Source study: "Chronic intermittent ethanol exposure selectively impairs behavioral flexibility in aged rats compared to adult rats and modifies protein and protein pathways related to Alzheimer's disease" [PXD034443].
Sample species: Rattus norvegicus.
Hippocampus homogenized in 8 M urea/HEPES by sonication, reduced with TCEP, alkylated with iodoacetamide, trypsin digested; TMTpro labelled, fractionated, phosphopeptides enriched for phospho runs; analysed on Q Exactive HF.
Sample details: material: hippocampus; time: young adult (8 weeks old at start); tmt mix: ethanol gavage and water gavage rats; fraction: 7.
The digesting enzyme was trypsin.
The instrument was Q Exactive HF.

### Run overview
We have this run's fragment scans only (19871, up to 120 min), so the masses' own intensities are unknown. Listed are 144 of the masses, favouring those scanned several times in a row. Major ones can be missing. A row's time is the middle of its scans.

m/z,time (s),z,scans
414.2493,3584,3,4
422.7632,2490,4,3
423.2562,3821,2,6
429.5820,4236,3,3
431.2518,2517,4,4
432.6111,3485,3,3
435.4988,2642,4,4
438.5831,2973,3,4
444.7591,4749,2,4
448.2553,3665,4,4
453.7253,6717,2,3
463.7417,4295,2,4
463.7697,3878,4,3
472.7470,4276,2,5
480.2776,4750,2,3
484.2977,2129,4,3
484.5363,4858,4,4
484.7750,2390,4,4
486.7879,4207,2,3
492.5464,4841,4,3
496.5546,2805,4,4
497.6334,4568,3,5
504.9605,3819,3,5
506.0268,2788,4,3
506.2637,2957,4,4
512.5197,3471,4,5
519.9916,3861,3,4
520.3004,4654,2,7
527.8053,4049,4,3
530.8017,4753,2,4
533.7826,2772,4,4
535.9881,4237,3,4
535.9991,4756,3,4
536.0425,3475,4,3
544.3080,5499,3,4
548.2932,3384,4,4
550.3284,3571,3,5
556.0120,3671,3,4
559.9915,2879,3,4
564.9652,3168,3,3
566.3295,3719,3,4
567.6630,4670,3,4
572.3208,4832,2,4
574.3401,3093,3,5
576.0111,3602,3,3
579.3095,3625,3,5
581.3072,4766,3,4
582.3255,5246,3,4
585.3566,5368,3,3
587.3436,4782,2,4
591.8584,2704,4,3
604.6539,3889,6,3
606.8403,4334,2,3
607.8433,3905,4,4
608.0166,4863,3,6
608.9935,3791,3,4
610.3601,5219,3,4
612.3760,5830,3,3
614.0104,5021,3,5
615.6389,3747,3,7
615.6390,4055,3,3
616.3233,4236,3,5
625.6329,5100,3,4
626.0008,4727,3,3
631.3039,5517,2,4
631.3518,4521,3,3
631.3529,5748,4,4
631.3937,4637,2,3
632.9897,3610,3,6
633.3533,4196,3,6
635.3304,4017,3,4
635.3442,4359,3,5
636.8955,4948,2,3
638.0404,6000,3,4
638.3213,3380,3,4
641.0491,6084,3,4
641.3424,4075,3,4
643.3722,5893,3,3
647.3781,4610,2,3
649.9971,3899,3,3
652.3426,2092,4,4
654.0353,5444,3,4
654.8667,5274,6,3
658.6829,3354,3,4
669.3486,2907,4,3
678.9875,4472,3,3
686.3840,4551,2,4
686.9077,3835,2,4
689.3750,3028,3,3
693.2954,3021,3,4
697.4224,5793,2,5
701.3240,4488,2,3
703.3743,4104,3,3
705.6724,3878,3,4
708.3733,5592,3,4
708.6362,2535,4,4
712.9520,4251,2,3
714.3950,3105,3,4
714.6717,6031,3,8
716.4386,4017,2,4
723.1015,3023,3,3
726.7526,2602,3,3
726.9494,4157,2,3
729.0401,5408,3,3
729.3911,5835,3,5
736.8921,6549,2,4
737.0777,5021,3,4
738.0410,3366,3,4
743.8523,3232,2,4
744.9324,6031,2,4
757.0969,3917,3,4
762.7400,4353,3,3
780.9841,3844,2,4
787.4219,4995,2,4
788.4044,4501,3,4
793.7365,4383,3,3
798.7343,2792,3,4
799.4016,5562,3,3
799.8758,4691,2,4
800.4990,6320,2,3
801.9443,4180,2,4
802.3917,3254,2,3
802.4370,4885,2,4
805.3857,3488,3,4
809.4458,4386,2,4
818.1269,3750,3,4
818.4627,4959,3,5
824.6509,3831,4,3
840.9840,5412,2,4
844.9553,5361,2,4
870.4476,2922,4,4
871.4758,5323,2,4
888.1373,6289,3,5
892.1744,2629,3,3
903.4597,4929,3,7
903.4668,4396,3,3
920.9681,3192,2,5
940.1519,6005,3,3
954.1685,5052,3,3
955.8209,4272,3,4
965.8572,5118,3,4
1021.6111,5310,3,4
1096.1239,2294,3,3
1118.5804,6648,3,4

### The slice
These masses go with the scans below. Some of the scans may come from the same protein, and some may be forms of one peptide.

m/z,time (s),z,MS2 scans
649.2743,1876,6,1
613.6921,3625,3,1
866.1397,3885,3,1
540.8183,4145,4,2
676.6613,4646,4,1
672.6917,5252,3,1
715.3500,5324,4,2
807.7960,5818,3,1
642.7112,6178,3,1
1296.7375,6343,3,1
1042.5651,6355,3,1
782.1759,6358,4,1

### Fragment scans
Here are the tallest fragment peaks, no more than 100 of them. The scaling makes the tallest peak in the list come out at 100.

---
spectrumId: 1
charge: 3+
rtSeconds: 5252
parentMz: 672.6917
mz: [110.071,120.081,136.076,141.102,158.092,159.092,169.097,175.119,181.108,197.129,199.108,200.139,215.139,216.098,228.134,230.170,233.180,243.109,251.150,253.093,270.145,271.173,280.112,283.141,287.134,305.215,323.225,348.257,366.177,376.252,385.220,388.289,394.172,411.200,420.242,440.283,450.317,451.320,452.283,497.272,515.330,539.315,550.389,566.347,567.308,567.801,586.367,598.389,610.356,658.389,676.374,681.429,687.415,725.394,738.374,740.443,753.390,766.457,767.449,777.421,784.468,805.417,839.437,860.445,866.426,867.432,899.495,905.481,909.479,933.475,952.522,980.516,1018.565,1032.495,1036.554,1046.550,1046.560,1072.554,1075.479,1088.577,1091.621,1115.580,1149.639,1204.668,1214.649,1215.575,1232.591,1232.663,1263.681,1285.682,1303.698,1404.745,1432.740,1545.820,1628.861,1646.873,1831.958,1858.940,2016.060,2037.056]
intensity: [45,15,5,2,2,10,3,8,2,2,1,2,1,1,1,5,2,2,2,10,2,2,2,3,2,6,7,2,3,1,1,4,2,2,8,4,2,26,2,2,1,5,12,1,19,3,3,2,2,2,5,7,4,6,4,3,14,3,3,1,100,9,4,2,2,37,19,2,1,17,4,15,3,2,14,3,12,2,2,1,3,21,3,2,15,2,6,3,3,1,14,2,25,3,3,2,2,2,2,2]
Possible sequences: {"[TMTpro]-DFWNLHDPTALNIR": "99%"}
Explained peaks: [(784.468, "y7"), (110.071, "immonium H"), (867.432, "b4"), (1432.740, "y12-NH3"), (899.495, "y8"), (567.308, "b2"), (980.516, "b5"), (120.081, "immonium F"), (753.390, "b3"), (1036.554, "y9"), (253.093, "int(HD)"), (159.092, "immonium W"), (420.242, "b1"), (175.119, "y1"), (305.215, "tag ion"), (539.315, "a2"), (952.522, "a5"), (839.437, "a4"), (687.415, "y6"), (586.367, "y5"), (1263.681, "y11"), (767.449, "y7-NH3"), (766.457, "y7-H2O"), (1149.639, "y10"), (366.177, "int(LHD)"), (251.150, "int(LH)"), (1215.575, "b7-NH3"), (158.092, "y1-NH3"), (497.272, "int(PTALN)"), (271.173, "y2-NH3"), (200.139, "int(NL-CO)"), (2016.060, "precursor"), (610.356, "int(PTALNI)"), (270.145, "int(PTA)"), (385.220, "y3-NH3"), (228.134, "int(NL)"), (515.330, "y4"), (199.108, "int(PT)")]

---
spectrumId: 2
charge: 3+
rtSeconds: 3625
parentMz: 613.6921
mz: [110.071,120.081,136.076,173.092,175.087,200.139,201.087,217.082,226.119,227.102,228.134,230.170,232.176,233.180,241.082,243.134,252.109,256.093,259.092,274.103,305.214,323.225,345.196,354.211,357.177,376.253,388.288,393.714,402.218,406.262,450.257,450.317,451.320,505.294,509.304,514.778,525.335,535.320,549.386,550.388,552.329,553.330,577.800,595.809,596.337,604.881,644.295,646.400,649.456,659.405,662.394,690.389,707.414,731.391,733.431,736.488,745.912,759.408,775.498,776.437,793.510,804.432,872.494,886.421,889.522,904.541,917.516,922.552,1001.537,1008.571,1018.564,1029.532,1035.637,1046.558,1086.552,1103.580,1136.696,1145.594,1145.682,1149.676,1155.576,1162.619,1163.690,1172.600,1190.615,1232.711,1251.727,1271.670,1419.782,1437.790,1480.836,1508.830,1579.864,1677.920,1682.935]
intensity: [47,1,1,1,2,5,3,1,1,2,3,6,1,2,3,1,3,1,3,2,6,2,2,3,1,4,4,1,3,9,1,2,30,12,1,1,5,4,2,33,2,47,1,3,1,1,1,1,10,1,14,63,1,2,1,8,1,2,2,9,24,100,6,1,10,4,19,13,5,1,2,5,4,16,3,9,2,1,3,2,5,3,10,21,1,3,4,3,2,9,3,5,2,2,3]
Possible sequences: {"[TMTpro]-TFHNLEGSVVK[TMTpro]": "99%"}
Explained peaks: [(804.432, "b4"), (690.389, "b3"), (553.330, "b2"), (110.071, "immonium H"), (550.388, "y2"), (451.320, "y1"), (793.510, "y5"), (1172.600, "b8-H2O"), (917.516, "b5"), (1046.558, "b6"), (662.394, "a3"), (922.552, "y6"), (649.456, "y3"), (889.522, "a5"), (1103.580, "b7"), (406.262, "b1"), (776.437, "a4"), (736.488, "y4"), (305.214, "tag ion"), (1029.532, "b6-NH3"), (200.139, "int(NL-CO)"), (525.335, "a2"), (904.541, "y6-H2O"), (1035.637, "y7"), (535.320, "b2-H2O"), (1086.552, "b7-NH3"), (228.134, "int(NL)"), (252.109, "int(HN)"), (595.809, "b8++"), (1162.619, "a8"), (1271.670, "b9-H2O"), (1018.564, "a6"), (775.498, "y5-H2O"), (274.103, "int(EGS)"), (1149.676, "y8"), (393.714, "b4-H2O++"), (256.093, "int(EGS-H2O)"), (120.081, "immonium F"), (514.778, "b6-H2O++"), (243.134, "int(LE)"), (357.177, "int(NLE)"), (1190.615, "b8"), (450.257, "b5-H2O++")]

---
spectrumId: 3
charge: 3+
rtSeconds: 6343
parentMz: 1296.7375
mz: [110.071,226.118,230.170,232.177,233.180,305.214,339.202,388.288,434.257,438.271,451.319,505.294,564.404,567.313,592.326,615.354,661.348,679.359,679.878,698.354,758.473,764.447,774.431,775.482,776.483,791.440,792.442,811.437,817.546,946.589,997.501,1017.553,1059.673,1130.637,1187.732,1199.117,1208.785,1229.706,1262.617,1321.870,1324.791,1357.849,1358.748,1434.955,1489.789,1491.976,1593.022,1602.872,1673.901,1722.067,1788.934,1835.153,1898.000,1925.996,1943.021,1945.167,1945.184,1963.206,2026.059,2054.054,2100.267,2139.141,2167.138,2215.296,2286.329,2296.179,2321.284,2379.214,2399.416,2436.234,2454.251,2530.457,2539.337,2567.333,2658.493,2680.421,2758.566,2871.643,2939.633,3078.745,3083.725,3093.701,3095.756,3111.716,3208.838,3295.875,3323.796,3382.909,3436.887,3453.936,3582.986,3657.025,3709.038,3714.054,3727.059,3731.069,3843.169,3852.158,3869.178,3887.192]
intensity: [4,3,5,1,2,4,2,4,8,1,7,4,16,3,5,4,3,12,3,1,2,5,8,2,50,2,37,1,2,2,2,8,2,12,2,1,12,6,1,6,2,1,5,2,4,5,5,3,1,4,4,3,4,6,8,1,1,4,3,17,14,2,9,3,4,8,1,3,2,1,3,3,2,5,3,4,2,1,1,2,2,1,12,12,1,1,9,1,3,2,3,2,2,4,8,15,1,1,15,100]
Possible sequences: {"[TMTpro]-EASSLPQLVEMIADHQIETGLLK[TMTpro]PDLK[TMTpro]": "99%"}
Explained peaks: [(776.483, "y4"), (792.442, "b5"), (2054.054, "b16"), (564.404, "y2"), (2100.267, "y13"), (1208.785, "y5"), (1130.637, "b8"), (679.359, "b4"), (2167.138, "b17"), (1017.553, "b7"), (774.431, "b5-H2O"), (2296.179, "b18"), (434.257, "b1"), (451.319, "y1"), (1925.996, "b15"), (1229.706, "b9"), (1321.870, "y6"), (2567.333, "b21"), (1593.022, "y9"), (764.447, "a5"), (1491.976, "y8"), (1358.748, "b10"), (592.326, "b3"), (305.214, "tag ion"), (505.294, "b2"), (2680.421, "b22"), (1722.067, "y10"), (110.071, "immonium H"), (1788.934, "b14"), (2286.329, "y15"), (1898.000, "a15"), (1489.789, "b11"), (1963.206, "y12"), (1602.872, "b12"), (1835.153, "y11"), (2026.059, "a16"), (2454.251, "b20"), (2215.296, "y14"), (226.118, "int(PQ)"), (661.348, "b4-H2O"), (2530.457, "y17"), (2379.214, "b19-H2O"), (567.313, "int(PQLVE)"), (2539.337, "a21"), (2758.566, "y19"), (339.202, "int(LPQ)"), (2399.416, "y16"), (758.473, "y4-H2O"), (1434.955, "y7"), (2139.141, "a17"), (3078.745, "y22-H2O"), (698.354, "int(PQLVEM)"), (1673.901, "b13"), (1945.184, "y12-H2O"), (1199.117, "b19++"), (438.271, "int(PQLV)"), (2871.643, "y20"), (2436.234, "b20-H2O")]

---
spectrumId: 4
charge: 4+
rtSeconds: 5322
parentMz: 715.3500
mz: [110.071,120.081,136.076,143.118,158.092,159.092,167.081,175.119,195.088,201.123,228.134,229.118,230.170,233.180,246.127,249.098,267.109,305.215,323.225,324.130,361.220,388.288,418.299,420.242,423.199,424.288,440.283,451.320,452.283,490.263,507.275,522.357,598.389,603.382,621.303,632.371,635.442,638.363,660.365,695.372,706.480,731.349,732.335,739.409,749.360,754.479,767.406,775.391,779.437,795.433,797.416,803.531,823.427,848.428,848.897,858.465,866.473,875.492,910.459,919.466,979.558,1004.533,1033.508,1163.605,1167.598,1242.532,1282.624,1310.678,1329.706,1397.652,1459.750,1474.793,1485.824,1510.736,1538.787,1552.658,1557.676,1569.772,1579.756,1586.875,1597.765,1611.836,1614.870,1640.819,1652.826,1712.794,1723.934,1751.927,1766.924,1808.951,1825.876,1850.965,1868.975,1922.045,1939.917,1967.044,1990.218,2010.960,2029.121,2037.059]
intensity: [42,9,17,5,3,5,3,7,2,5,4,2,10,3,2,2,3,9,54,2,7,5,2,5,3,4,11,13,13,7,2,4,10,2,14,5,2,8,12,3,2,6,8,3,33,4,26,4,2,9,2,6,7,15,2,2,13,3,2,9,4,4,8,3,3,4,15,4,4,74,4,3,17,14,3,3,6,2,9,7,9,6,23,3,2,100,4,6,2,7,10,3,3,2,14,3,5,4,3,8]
Possible sequences: {"[TMTpro]-DALRDEYDDLSDLNAVQMESVR": "99%"}
Explained peaks: [(1712.794, "b12"), (1397.652, "b9"), (749.360, "y6"), (136.076, "immonium Y"), (848.428, "y7"), (1282.624, "b8"), (621.303, "y5"), (1510.736, "b10"), (1939.917, "b14"), (1825.876, "b13"), (305.215, "tag ion"), (1597.765, "b11"), (1579.756, "b11-H2O"), (919.466, "y8"), (1033.508, "y9"), (732.335, "y6-NH3"), (175.119, "y1"), (361.220, "y3"), (490.263, "y4"), (731.349, "y6-H2O"), (420.242, "b1"), (201.123, "int(LS)"), (2010.960, "b15"), (228.134, "int(LN)"), (1004.533, "b6"), (158.092, "y1-NH3"), (1167.598, "b7"), (875.492, "b5"), (229.118, "int(DL)"), (858.465, "b5-NH3"), (1569.772, "a11")]

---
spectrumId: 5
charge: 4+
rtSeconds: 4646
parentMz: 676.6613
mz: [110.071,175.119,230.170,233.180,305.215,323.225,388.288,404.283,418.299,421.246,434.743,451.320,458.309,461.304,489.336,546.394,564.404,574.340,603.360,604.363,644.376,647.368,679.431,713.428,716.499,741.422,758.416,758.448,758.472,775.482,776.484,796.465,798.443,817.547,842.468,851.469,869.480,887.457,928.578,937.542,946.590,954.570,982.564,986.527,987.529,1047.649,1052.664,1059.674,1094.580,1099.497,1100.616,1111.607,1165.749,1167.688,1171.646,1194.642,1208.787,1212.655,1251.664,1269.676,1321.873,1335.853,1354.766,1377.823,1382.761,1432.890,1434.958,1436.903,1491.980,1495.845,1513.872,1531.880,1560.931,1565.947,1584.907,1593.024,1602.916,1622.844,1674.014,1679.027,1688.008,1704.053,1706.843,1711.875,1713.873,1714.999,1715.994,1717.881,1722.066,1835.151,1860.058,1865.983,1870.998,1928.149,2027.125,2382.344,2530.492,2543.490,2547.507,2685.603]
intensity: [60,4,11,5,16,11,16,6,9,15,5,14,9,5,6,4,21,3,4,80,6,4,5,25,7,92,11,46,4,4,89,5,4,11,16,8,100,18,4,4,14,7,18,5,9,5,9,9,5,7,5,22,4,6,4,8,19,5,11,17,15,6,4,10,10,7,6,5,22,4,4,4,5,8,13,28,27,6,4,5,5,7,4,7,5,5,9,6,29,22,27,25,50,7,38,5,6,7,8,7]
Against scan 3, this peptide measures about 1184.57 Da lighter. Shared peaks include that scan's y4, y5, y6, y7, y8, y9, y10 and y11. Shifted by that mass: that scan's b12 to 418.299 (b1 here), b13 to 489.336 (b2 here), b14 to 604.363 (b3 here), b15 to 741.422 (b4 here), b16 to 869.480 (b5 here).
Possible sequences: {"[TMTpro]-IADHQIETGLLK[TMTpro]PDLK[TMTpro]": "99%"}
Explained peaks: [(869.480, "b5"), (741.422, "b4"), (776.484, "y4"), (604.363, "b3"), (110.071, "immonium H"), (1722.066, "y10"), (1593.024, "y9"), (713.428, "a4"), (1491.980, "y8"), (1111.607, "b7"), (1835.151, "y11"), (564.404, "y2"), (1208.787, "y5"), (982.564, "b6"), (1269.676, "b9"), (305.215, "tag ion"), (1321.873, "y6"), (451.320, "y1"), (1251.664, "b9-H2O"), (1382.761, "b10"), (418.299, "b1"), (1194.642, "b8-H2O"), (851.469, "b5-H2O"), (1704.053, "y10-H2O"), (1928.149, "b12"), (954.570, "a6"), (716.499, "int(GLLK[TMTpro])"), (1434.958, "y7"), (489.336, "b2"), (679.431, "y3"), (1212.655, "b8"), (1094.580, "b7-NH3"), (1495.845, "b11"), (758.472, "y4-H2O"), (546.394, "y2-H2O"), (1354.766, "a10")]

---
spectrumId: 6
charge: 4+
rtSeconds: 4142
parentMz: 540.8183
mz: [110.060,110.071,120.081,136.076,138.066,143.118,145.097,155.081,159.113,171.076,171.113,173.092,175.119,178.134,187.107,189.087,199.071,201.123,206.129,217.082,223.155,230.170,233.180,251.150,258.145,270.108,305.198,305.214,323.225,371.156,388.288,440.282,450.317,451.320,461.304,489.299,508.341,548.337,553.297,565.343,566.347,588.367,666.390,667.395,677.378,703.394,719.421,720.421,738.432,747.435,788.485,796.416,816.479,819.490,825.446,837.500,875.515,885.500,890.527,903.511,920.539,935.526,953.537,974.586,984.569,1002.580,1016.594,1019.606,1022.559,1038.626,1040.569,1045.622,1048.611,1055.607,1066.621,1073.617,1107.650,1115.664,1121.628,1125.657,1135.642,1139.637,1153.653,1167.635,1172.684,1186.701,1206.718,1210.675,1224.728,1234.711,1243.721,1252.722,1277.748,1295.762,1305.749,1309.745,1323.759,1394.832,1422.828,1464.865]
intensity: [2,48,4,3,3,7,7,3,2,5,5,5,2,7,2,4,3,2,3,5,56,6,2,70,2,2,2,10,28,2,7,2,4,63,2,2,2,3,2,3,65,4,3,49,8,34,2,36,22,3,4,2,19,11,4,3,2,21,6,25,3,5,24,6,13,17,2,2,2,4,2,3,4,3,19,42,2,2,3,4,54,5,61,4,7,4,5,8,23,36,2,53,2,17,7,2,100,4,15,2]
Possible sequences: {"[TMTpro]-HLPSVDISVAVATDK[TMTpro]": "99%"}
Explained peaks: [(1323.759, "b10"), (566.347, "y2"), (451.320, "y1"), (1153.653, "b8"), (1135.642, "b8-H2O"), (1252.722, "b9"), (667.395, "y3"), (110.071, "immonium H"), (720.421, "y4-H2O"), (1234.711, "b9-H2O"), (953.537, "b6"), (1224.728, "a9"), (738.432, "y4"), (1066.621, "b7"), (1295.762, "a10"), (1422.828, "b11"), (819.490, "y5-H2O"), (305.214, "tag ion"), (143.118, "int(VA-CO)"), (1305.749, "b10-H2O"), (145.097, "int(AT-CO)"), (890.527, "y6-H2O"), (171.113, "int(VA)"), (217.082, "int(TD)"), (935.526, "b6-H2O"), (173.092, "int(AT)"), (189.087, "int(TD-CO)"), (1048.611, "b7-H2O"), (1038.626, "a7"), (1394.832, "a11"), (1125.657, "a8"), (155.081, "int(AT-H2O)"), (199.071, "int(TD-H2O)"), (548.337, "y2-H2O"), (747.435, "b12++"), (837.500, "y5"), (201.123, "int(IS)"), (187.107, "int(SV)"), (159.113, "int(SV-CO)"), (258.145, "int(SVA)")]

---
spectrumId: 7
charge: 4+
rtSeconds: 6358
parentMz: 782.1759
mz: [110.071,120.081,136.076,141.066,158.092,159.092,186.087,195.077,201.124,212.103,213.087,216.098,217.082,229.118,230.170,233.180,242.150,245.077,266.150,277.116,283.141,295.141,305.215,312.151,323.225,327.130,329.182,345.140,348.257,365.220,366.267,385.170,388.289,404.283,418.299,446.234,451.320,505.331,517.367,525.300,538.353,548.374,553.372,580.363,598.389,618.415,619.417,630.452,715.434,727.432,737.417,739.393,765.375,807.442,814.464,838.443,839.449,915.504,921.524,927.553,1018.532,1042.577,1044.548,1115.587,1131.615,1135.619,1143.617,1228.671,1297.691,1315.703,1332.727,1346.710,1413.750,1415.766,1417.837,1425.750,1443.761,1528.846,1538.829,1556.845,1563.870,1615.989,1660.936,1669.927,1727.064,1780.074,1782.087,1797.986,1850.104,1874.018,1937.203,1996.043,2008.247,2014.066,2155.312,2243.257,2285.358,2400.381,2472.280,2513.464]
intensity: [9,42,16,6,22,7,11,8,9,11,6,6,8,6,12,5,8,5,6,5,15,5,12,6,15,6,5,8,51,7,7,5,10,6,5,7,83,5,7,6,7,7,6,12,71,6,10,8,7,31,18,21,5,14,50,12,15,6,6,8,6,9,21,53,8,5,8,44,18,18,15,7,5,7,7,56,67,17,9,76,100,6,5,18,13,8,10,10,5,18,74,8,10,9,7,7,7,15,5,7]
Possible sequences: {"NAPPAVAAAVTHEAISQLLQTDLSEFK[TMTpro]": "90%"}
Explained peaks: [(451.320, "y1"), (598.389, "y2"), (814.464, "y4"), (120.081, "immonium F"), (727.432, "y3"), (158.092, "a2"), (283.141, "b3"), (305.215, "tag ion"), (186.087, "b2"), (1042.577, "y6"), (110.071, "immonium H"), (242.150, "int(AVA)"), (1143.617, "y7"), (927.553, "y5"), (345.140, "int(QTD)"), (365.220, "int(PPAV)"), (327.130, "int(QTD-H2O)"), (266.150, "int(APP)"), (329.182, "int(ISQ)"), (1413.750, "b15")]

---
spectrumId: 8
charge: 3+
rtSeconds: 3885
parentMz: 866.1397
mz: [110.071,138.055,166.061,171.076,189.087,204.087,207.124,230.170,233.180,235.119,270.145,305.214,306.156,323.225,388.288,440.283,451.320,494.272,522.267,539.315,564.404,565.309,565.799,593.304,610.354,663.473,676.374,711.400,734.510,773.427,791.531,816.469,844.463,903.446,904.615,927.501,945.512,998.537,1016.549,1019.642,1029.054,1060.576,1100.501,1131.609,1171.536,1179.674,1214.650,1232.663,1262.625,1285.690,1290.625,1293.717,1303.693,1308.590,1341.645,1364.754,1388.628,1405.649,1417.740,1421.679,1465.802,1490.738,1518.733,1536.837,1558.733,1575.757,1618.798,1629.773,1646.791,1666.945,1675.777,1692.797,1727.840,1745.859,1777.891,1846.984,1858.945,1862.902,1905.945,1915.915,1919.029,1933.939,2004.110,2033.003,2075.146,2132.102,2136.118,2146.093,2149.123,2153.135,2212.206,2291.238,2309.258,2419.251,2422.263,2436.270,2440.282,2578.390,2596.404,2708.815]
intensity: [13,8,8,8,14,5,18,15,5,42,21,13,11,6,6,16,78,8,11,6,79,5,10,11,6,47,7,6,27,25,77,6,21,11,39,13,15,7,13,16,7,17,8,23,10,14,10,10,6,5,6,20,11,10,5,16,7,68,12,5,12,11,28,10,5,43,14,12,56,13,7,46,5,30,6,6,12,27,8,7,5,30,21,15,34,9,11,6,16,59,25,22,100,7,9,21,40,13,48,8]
Possible sequences: {"[TMTpro]-STVPHAYATANC[Carbamidomethyl]DLGAVLK[TMTpro]": "99%"}
Explained peaks: [(564.404, "y2"), (451.320, "y1"), (791.531, "y5"), (2596.404, "precursor"), (663.473, "y3"), (1692.797, "b13"), (904.615, "y6"), (1933.939, "b16"), (734.510, "y4"), (1862.902, "b15"), (1131.609, "b8"), (1293.717, "y9"), (1060.576, "b7"), (1364.754, "y10"), (1019.642, "y7"), (2033.003, "b17"), (1179.674, "y8"), (305.214, "tag ion"), (110.071, "immonium H"), (1417.740, "b11"), (1465.802, "y11"), (1303.693, "b10"), (903.446, "b14++"), (306.156, "int(PHA)"), (1214.650, "b9-H2O"), (1232.663, "b9"), (1536.837, "y12"), (1905.945, "a16"), (1675.777, "b13-NH3"), (1915.915, "b16-H2O"), (2146.093, "b18"), (1285.690, "b10-H2O")]

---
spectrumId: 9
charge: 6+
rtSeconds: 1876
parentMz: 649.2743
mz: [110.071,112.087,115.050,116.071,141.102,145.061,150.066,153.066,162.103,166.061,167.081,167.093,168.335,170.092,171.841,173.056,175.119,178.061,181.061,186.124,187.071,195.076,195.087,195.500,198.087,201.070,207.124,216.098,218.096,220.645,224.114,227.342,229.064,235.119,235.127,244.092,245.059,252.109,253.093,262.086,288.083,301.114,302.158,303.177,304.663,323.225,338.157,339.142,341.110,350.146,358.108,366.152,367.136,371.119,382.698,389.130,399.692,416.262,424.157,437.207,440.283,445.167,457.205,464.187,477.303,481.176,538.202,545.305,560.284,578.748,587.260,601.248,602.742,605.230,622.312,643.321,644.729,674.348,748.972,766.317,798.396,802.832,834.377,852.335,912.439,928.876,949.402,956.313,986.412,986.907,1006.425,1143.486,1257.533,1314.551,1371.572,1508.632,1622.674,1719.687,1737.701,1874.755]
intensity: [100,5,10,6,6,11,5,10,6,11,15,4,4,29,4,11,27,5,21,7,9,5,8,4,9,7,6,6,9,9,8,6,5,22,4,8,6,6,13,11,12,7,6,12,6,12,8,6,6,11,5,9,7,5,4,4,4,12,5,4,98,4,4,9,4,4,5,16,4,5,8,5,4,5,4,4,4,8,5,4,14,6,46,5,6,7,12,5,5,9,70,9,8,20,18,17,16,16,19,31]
Possible sequences: {"[TMTpro]-NM[Oxidation]YSGGENVQMN[Deamidated]GDTPHDGGHGGGGHGDC[Carbamidomethyl]EELQR": "80%"}
Explained peaks: [(110.071, "immonium H"), (1006.425, "y8"), (834.377, "y6"), (1874.755, "y18"), (175.119, "y1"), (235.119, "int(PH)"), (1314.551, "y12"), (1737.701, "y17"), (1371.572, "y13"), (1508.632, "y14"), (1622.674, "y16"), (1719.687, "y17-H2O"), (545.305, "y4"), (253.093, "int(HD)"), (303.177, "y2"), (416.262, "y3"), (949.402, "y7"), (288.083, "int(N[Deamidated]GD)"), (145.061, "int(SG)"), (173.056, "int(N[Deamidated]G)"), (350.146, "int(PHD)"), (115.050, "int(GG)"), (464.187, "int(PHDGG)"), (1143.486, "y9"), (986.907, "y19++ isotope"), (187.071, "int(GE)"), (674.348, "y5"), (195.087, "int(GH)"), (1257.533, "y11"), (244.092, "int(EN)"), (301.114, "int(GEN)"), (367.136, "int(HDGG)"), (928.876, "y18-H2O++"), (252.109, "int(GGH)"), (207.124, "int(PH-CO)"), (216.098, "int(EN-CO)"), (802.832, "y16-H2O++"), (601.248, "int(PHDGGH)"), (986.412, "y19++"), (748.972, "y22+++"), (112.087, "immonium R-NH3"), (389.130, "int(N[Deamidated]GDT)"), (167.093, "int(GH-CO)")]

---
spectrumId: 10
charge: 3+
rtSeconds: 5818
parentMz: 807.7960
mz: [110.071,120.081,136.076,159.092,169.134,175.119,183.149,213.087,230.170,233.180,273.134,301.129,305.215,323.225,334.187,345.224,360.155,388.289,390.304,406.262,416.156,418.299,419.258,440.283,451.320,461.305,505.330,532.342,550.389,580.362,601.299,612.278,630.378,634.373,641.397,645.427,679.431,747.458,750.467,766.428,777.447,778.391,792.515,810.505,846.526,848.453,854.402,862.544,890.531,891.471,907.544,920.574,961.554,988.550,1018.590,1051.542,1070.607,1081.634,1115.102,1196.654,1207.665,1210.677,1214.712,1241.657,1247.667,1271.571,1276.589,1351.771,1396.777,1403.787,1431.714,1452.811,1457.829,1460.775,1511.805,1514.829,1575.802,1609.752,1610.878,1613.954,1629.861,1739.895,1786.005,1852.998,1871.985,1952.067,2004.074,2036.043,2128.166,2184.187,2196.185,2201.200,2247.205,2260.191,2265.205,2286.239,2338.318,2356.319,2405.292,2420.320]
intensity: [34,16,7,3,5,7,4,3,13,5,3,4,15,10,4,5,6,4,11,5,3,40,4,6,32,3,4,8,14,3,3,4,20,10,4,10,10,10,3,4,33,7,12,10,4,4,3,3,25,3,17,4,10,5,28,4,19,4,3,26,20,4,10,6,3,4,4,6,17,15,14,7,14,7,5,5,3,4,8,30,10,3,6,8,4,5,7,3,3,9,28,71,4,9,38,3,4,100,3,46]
Possible sequences: {"[TMTpro]-LPDFIQPVHYDLEVK[TMTpro]": "99%"}
Explained peaks: [(418.299, "b1"), (110.071, "immonium H"), (777.447, "b4"), (451.320, "y1"), (1018.590, "b6"), (890.531, "b5"), (1207.665, "y7"), (630.378, "b3"), (1070.607, "y6"), (907.544, "y5"), (120.081, "immonium F"), (305.215, "tag ion"), (1403.787, "y9"), (550.389, "y2"), (792.515, "y4"), (390.304, "a1"), (679.431, "y3"), (1214.712, "b8"), (1629.861, "b11"), (2004.074, "y14"), (136.076, "immonium Y"), (1351.771, "b9"), (360.155, "int(PDF)"), (1514.829, "b10"), (334.187, "int(PVH)"), (1871.985, "b13"), (766.428, "y10++"), (612.278, "int(PVHYD)"), (601.299, "int(PDFIQ)"), (416.156, "int(HYD)")]

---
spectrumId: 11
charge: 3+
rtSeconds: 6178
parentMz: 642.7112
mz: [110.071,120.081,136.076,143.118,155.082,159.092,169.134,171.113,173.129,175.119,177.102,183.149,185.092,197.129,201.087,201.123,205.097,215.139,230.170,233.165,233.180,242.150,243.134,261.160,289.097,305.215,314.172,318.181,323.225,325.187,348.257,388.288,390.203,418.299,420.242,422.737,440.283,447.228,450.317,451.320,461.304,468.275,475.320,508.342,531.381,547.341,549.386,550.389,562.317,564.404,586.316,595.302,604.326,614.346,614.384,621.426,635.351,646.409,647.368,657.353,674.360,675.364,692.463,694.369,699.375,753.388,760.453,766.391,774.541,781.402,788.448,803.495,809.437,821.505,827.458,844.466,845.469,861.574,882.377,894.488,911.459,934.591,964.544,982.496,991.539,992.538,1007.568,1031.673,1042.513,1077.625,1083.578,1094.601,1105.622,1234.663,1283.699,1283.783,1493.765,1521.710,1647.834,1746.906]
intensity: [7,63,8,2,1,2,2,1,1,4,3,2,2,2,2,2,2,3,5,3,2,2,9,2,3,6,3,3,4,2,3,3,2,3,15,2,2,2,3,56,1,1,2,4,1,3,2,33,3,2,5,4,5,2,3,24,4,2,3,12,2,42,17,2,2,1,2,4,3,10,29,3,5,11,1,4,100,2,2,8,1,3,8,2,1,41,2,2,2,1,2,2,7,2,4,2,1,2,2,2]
Possible sequences: {"[TMTpro]-DPSALGFLEAAVK[TMTpro]": "99%"}
Explained peaks: [(845.469, "b6"), (120.081, "immonium F"), (451.320, "y1"), (675.364, "b4"), (992.538, "b7"), (550.389, "y2"), (788.448, "b5"), (621.426, "y3"), (692.463, "y4"), (420.242, "b1"), (657.353, "b4-H2O"), (821.505, "y5"), (243.134, "int(LE)"), (964.544, "a7"), (1105.622, "b8"), (305.215, "tag ion"), (604.326, "b3"), (586.316, "b3-H2O"), (318.181, "int(LGF)"), (314.172, "int(LEA)"), (215.139, "int(LE-CO)"), (934.591, "y6"), (233.165, "int(FL-CO)"), (177.102, "int(GF-CO)"), (647.368, "a4"), (803.495, "y5-H2O"), (760.453, "a5"), (185.092, "int(PS)"), (261.160, "int(FL)"), (1234.663, "b9"), (205.097, "int(GF)"), (390.203, "int(FLE)"), (143.118, "int(LG-CO)"), (201.087, "int(EA)"), (242.150, "int(ALG)"), (171.113, "int(LG)"), (1077.625, "a8"), (827.458, "b6-H2O")]

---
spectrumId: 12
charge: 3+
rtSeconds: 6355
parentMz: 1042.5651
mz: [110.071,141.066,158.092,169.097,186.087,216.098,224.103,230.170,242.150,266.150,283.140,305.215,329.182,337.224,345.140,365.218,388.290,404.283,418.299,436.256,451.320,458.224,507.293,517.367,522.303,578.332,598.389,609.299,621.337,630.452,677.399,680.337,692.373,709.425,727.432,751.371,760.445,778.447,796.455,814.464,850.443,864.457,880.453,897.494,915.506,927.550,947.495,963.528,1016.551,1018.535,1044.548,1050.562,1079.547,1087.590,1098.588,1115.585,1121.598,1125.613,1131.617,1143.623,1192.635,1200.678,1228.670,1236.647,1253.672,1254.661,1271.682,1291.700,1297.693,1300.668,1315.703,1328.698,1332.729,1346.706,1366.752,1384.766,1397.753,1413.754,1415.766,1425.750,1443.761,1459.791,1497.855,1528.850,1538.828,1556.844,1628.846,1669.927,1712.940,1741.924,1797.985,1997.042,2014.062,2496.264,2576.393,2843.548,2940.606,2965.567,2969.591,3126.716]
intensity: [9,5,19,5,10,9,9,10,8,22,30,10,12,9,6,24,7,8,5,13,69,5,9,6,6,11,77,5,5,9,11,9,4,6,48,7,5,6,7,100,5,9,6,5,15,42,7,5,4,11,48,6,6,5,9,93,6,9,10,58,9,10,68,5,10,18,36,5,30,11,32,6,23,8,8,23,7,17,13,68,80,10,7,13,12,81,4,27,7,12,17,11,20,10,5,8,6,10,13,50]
The same neutral mass as scan 7, at another charge and at about the same time. The peaks in common include scan 7's b3, b15, y1, y2, y3, y4, y5 and y7.
Possible sequences: {"NAPPAVAAAVTHEAISQLLQTDLSEFK[TMTpro]": "95%"}
Explained peaks: [(814.464, "y4"), (598.389, "y2"), (451.320, "y1"), (1143.623, "y7"), (727.432, "y3"), (927.550, "y5"), (1271.682, "y8"), (283.140, "b3"), (365.218, "int(PPAV)"), (1384.766, "y9"), (266.150, "int(APP)"), (158.092, "a2"), (1254.661, "y8-NH3"), (1413.754, "b15"), (436.256, "int(PPAVA)"), (1741.924, "b18"), (329.182, "int(ISQ)"), (1300.668, "b14"), (1253.672, "y8-H2O"), (305.215, "tag ion"), (186.087, "b2"), (1125.613, "y7-H2O"), (507.293, "int(PPAVAA)"), (110.071, "immonium H"), (2843.548, "y24"), (1366.752, "y9-H2O"), (242.150, "int(AVA)"), (1712.940, "y12"), (796.455, "y4-H2O"), (1497.855, "y10"), (709.425, "y3-H2O"), (2940.606, "y25"), (345.140, "int(QTD)"), (458.224, "int(LQTD)"), (2576.393, "y21"), (621.337, "b7"), (963.528, "b11"), (692.373, "b8"), (1628.846, "b17")]

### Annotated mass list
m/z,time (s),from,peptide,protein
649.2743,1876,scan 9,[TMTpro]-NM[Oxidation]YSGGENVQMN[Deamidated]GDTPHDGGHGGGGHGDC[Carbamidomethyl]EELQR (uncertain),"Slc4a4, if the peptide is right"
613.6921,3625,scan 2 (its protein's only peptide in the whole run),[TMTpro]-TFHNLEGSVVK[TMTpro],Ermp1 (rests on one peptide)
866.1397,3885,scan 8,[TMTpro]-STVPHAYATANC[Carbamidomethyl]DLGAVLK[TMTpro],Pdhx
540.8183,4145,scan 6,[TMTpro]-HLPSVDISVAVATDK[TMTpro],Pdhx
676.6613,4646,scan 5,[TMTpro]-IADHQIETGLLK[TMTpro]PDLK[TMTpro],Slc4a4
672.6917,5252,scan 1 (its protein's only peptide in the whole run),[TMTpro]-DFWNLHDPTALNIR,Caskin2 (rests on one peptide)
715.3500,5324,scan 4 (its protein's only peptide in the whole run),[TMTpro]-DALRDEYDDLSDLNAVQMESVR,Pgrmc2 (rests on one peptide)
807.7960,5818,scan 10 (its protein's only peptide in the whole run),[TMTpro]-LPDFIQPVHYDLEVK[TMTpro],Enpep (rests on one peptide)
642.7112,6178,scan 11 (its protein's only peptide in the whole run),[TMTpro]-DPSALGFLEAAVK[TMTpro],Syt6 (rests on one peptide)
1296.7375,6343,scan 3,[TMTpro]-EASSLPQLVEMIADHQIETGLLK[TMTpro]PDLK[TMTpro],Slc4a4
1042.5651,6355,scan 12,NAPPAVAAAVTHEAISQLLQTDLSEFK[TMTpro],Ppm1f
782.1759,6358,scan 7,NAPPAVAAAVTHEAISQLLQTDLSEFK[TMTpro],Ppm1f

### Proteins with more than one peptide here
- Scans 3 and 5: 2 peptides of Electrogenic sodium bicarbonate cotransporter 1 (Slc4a4, Q9JI66). These scans cover residues 175-201 of its 1079 residues. Scan 9 may belong here too.
- Scans 6 and 8: 2 peptides of Ac1164 (Pdhx, Q7TQ85). These scans cover residues 283-301 and 344-358 of its 539 residues.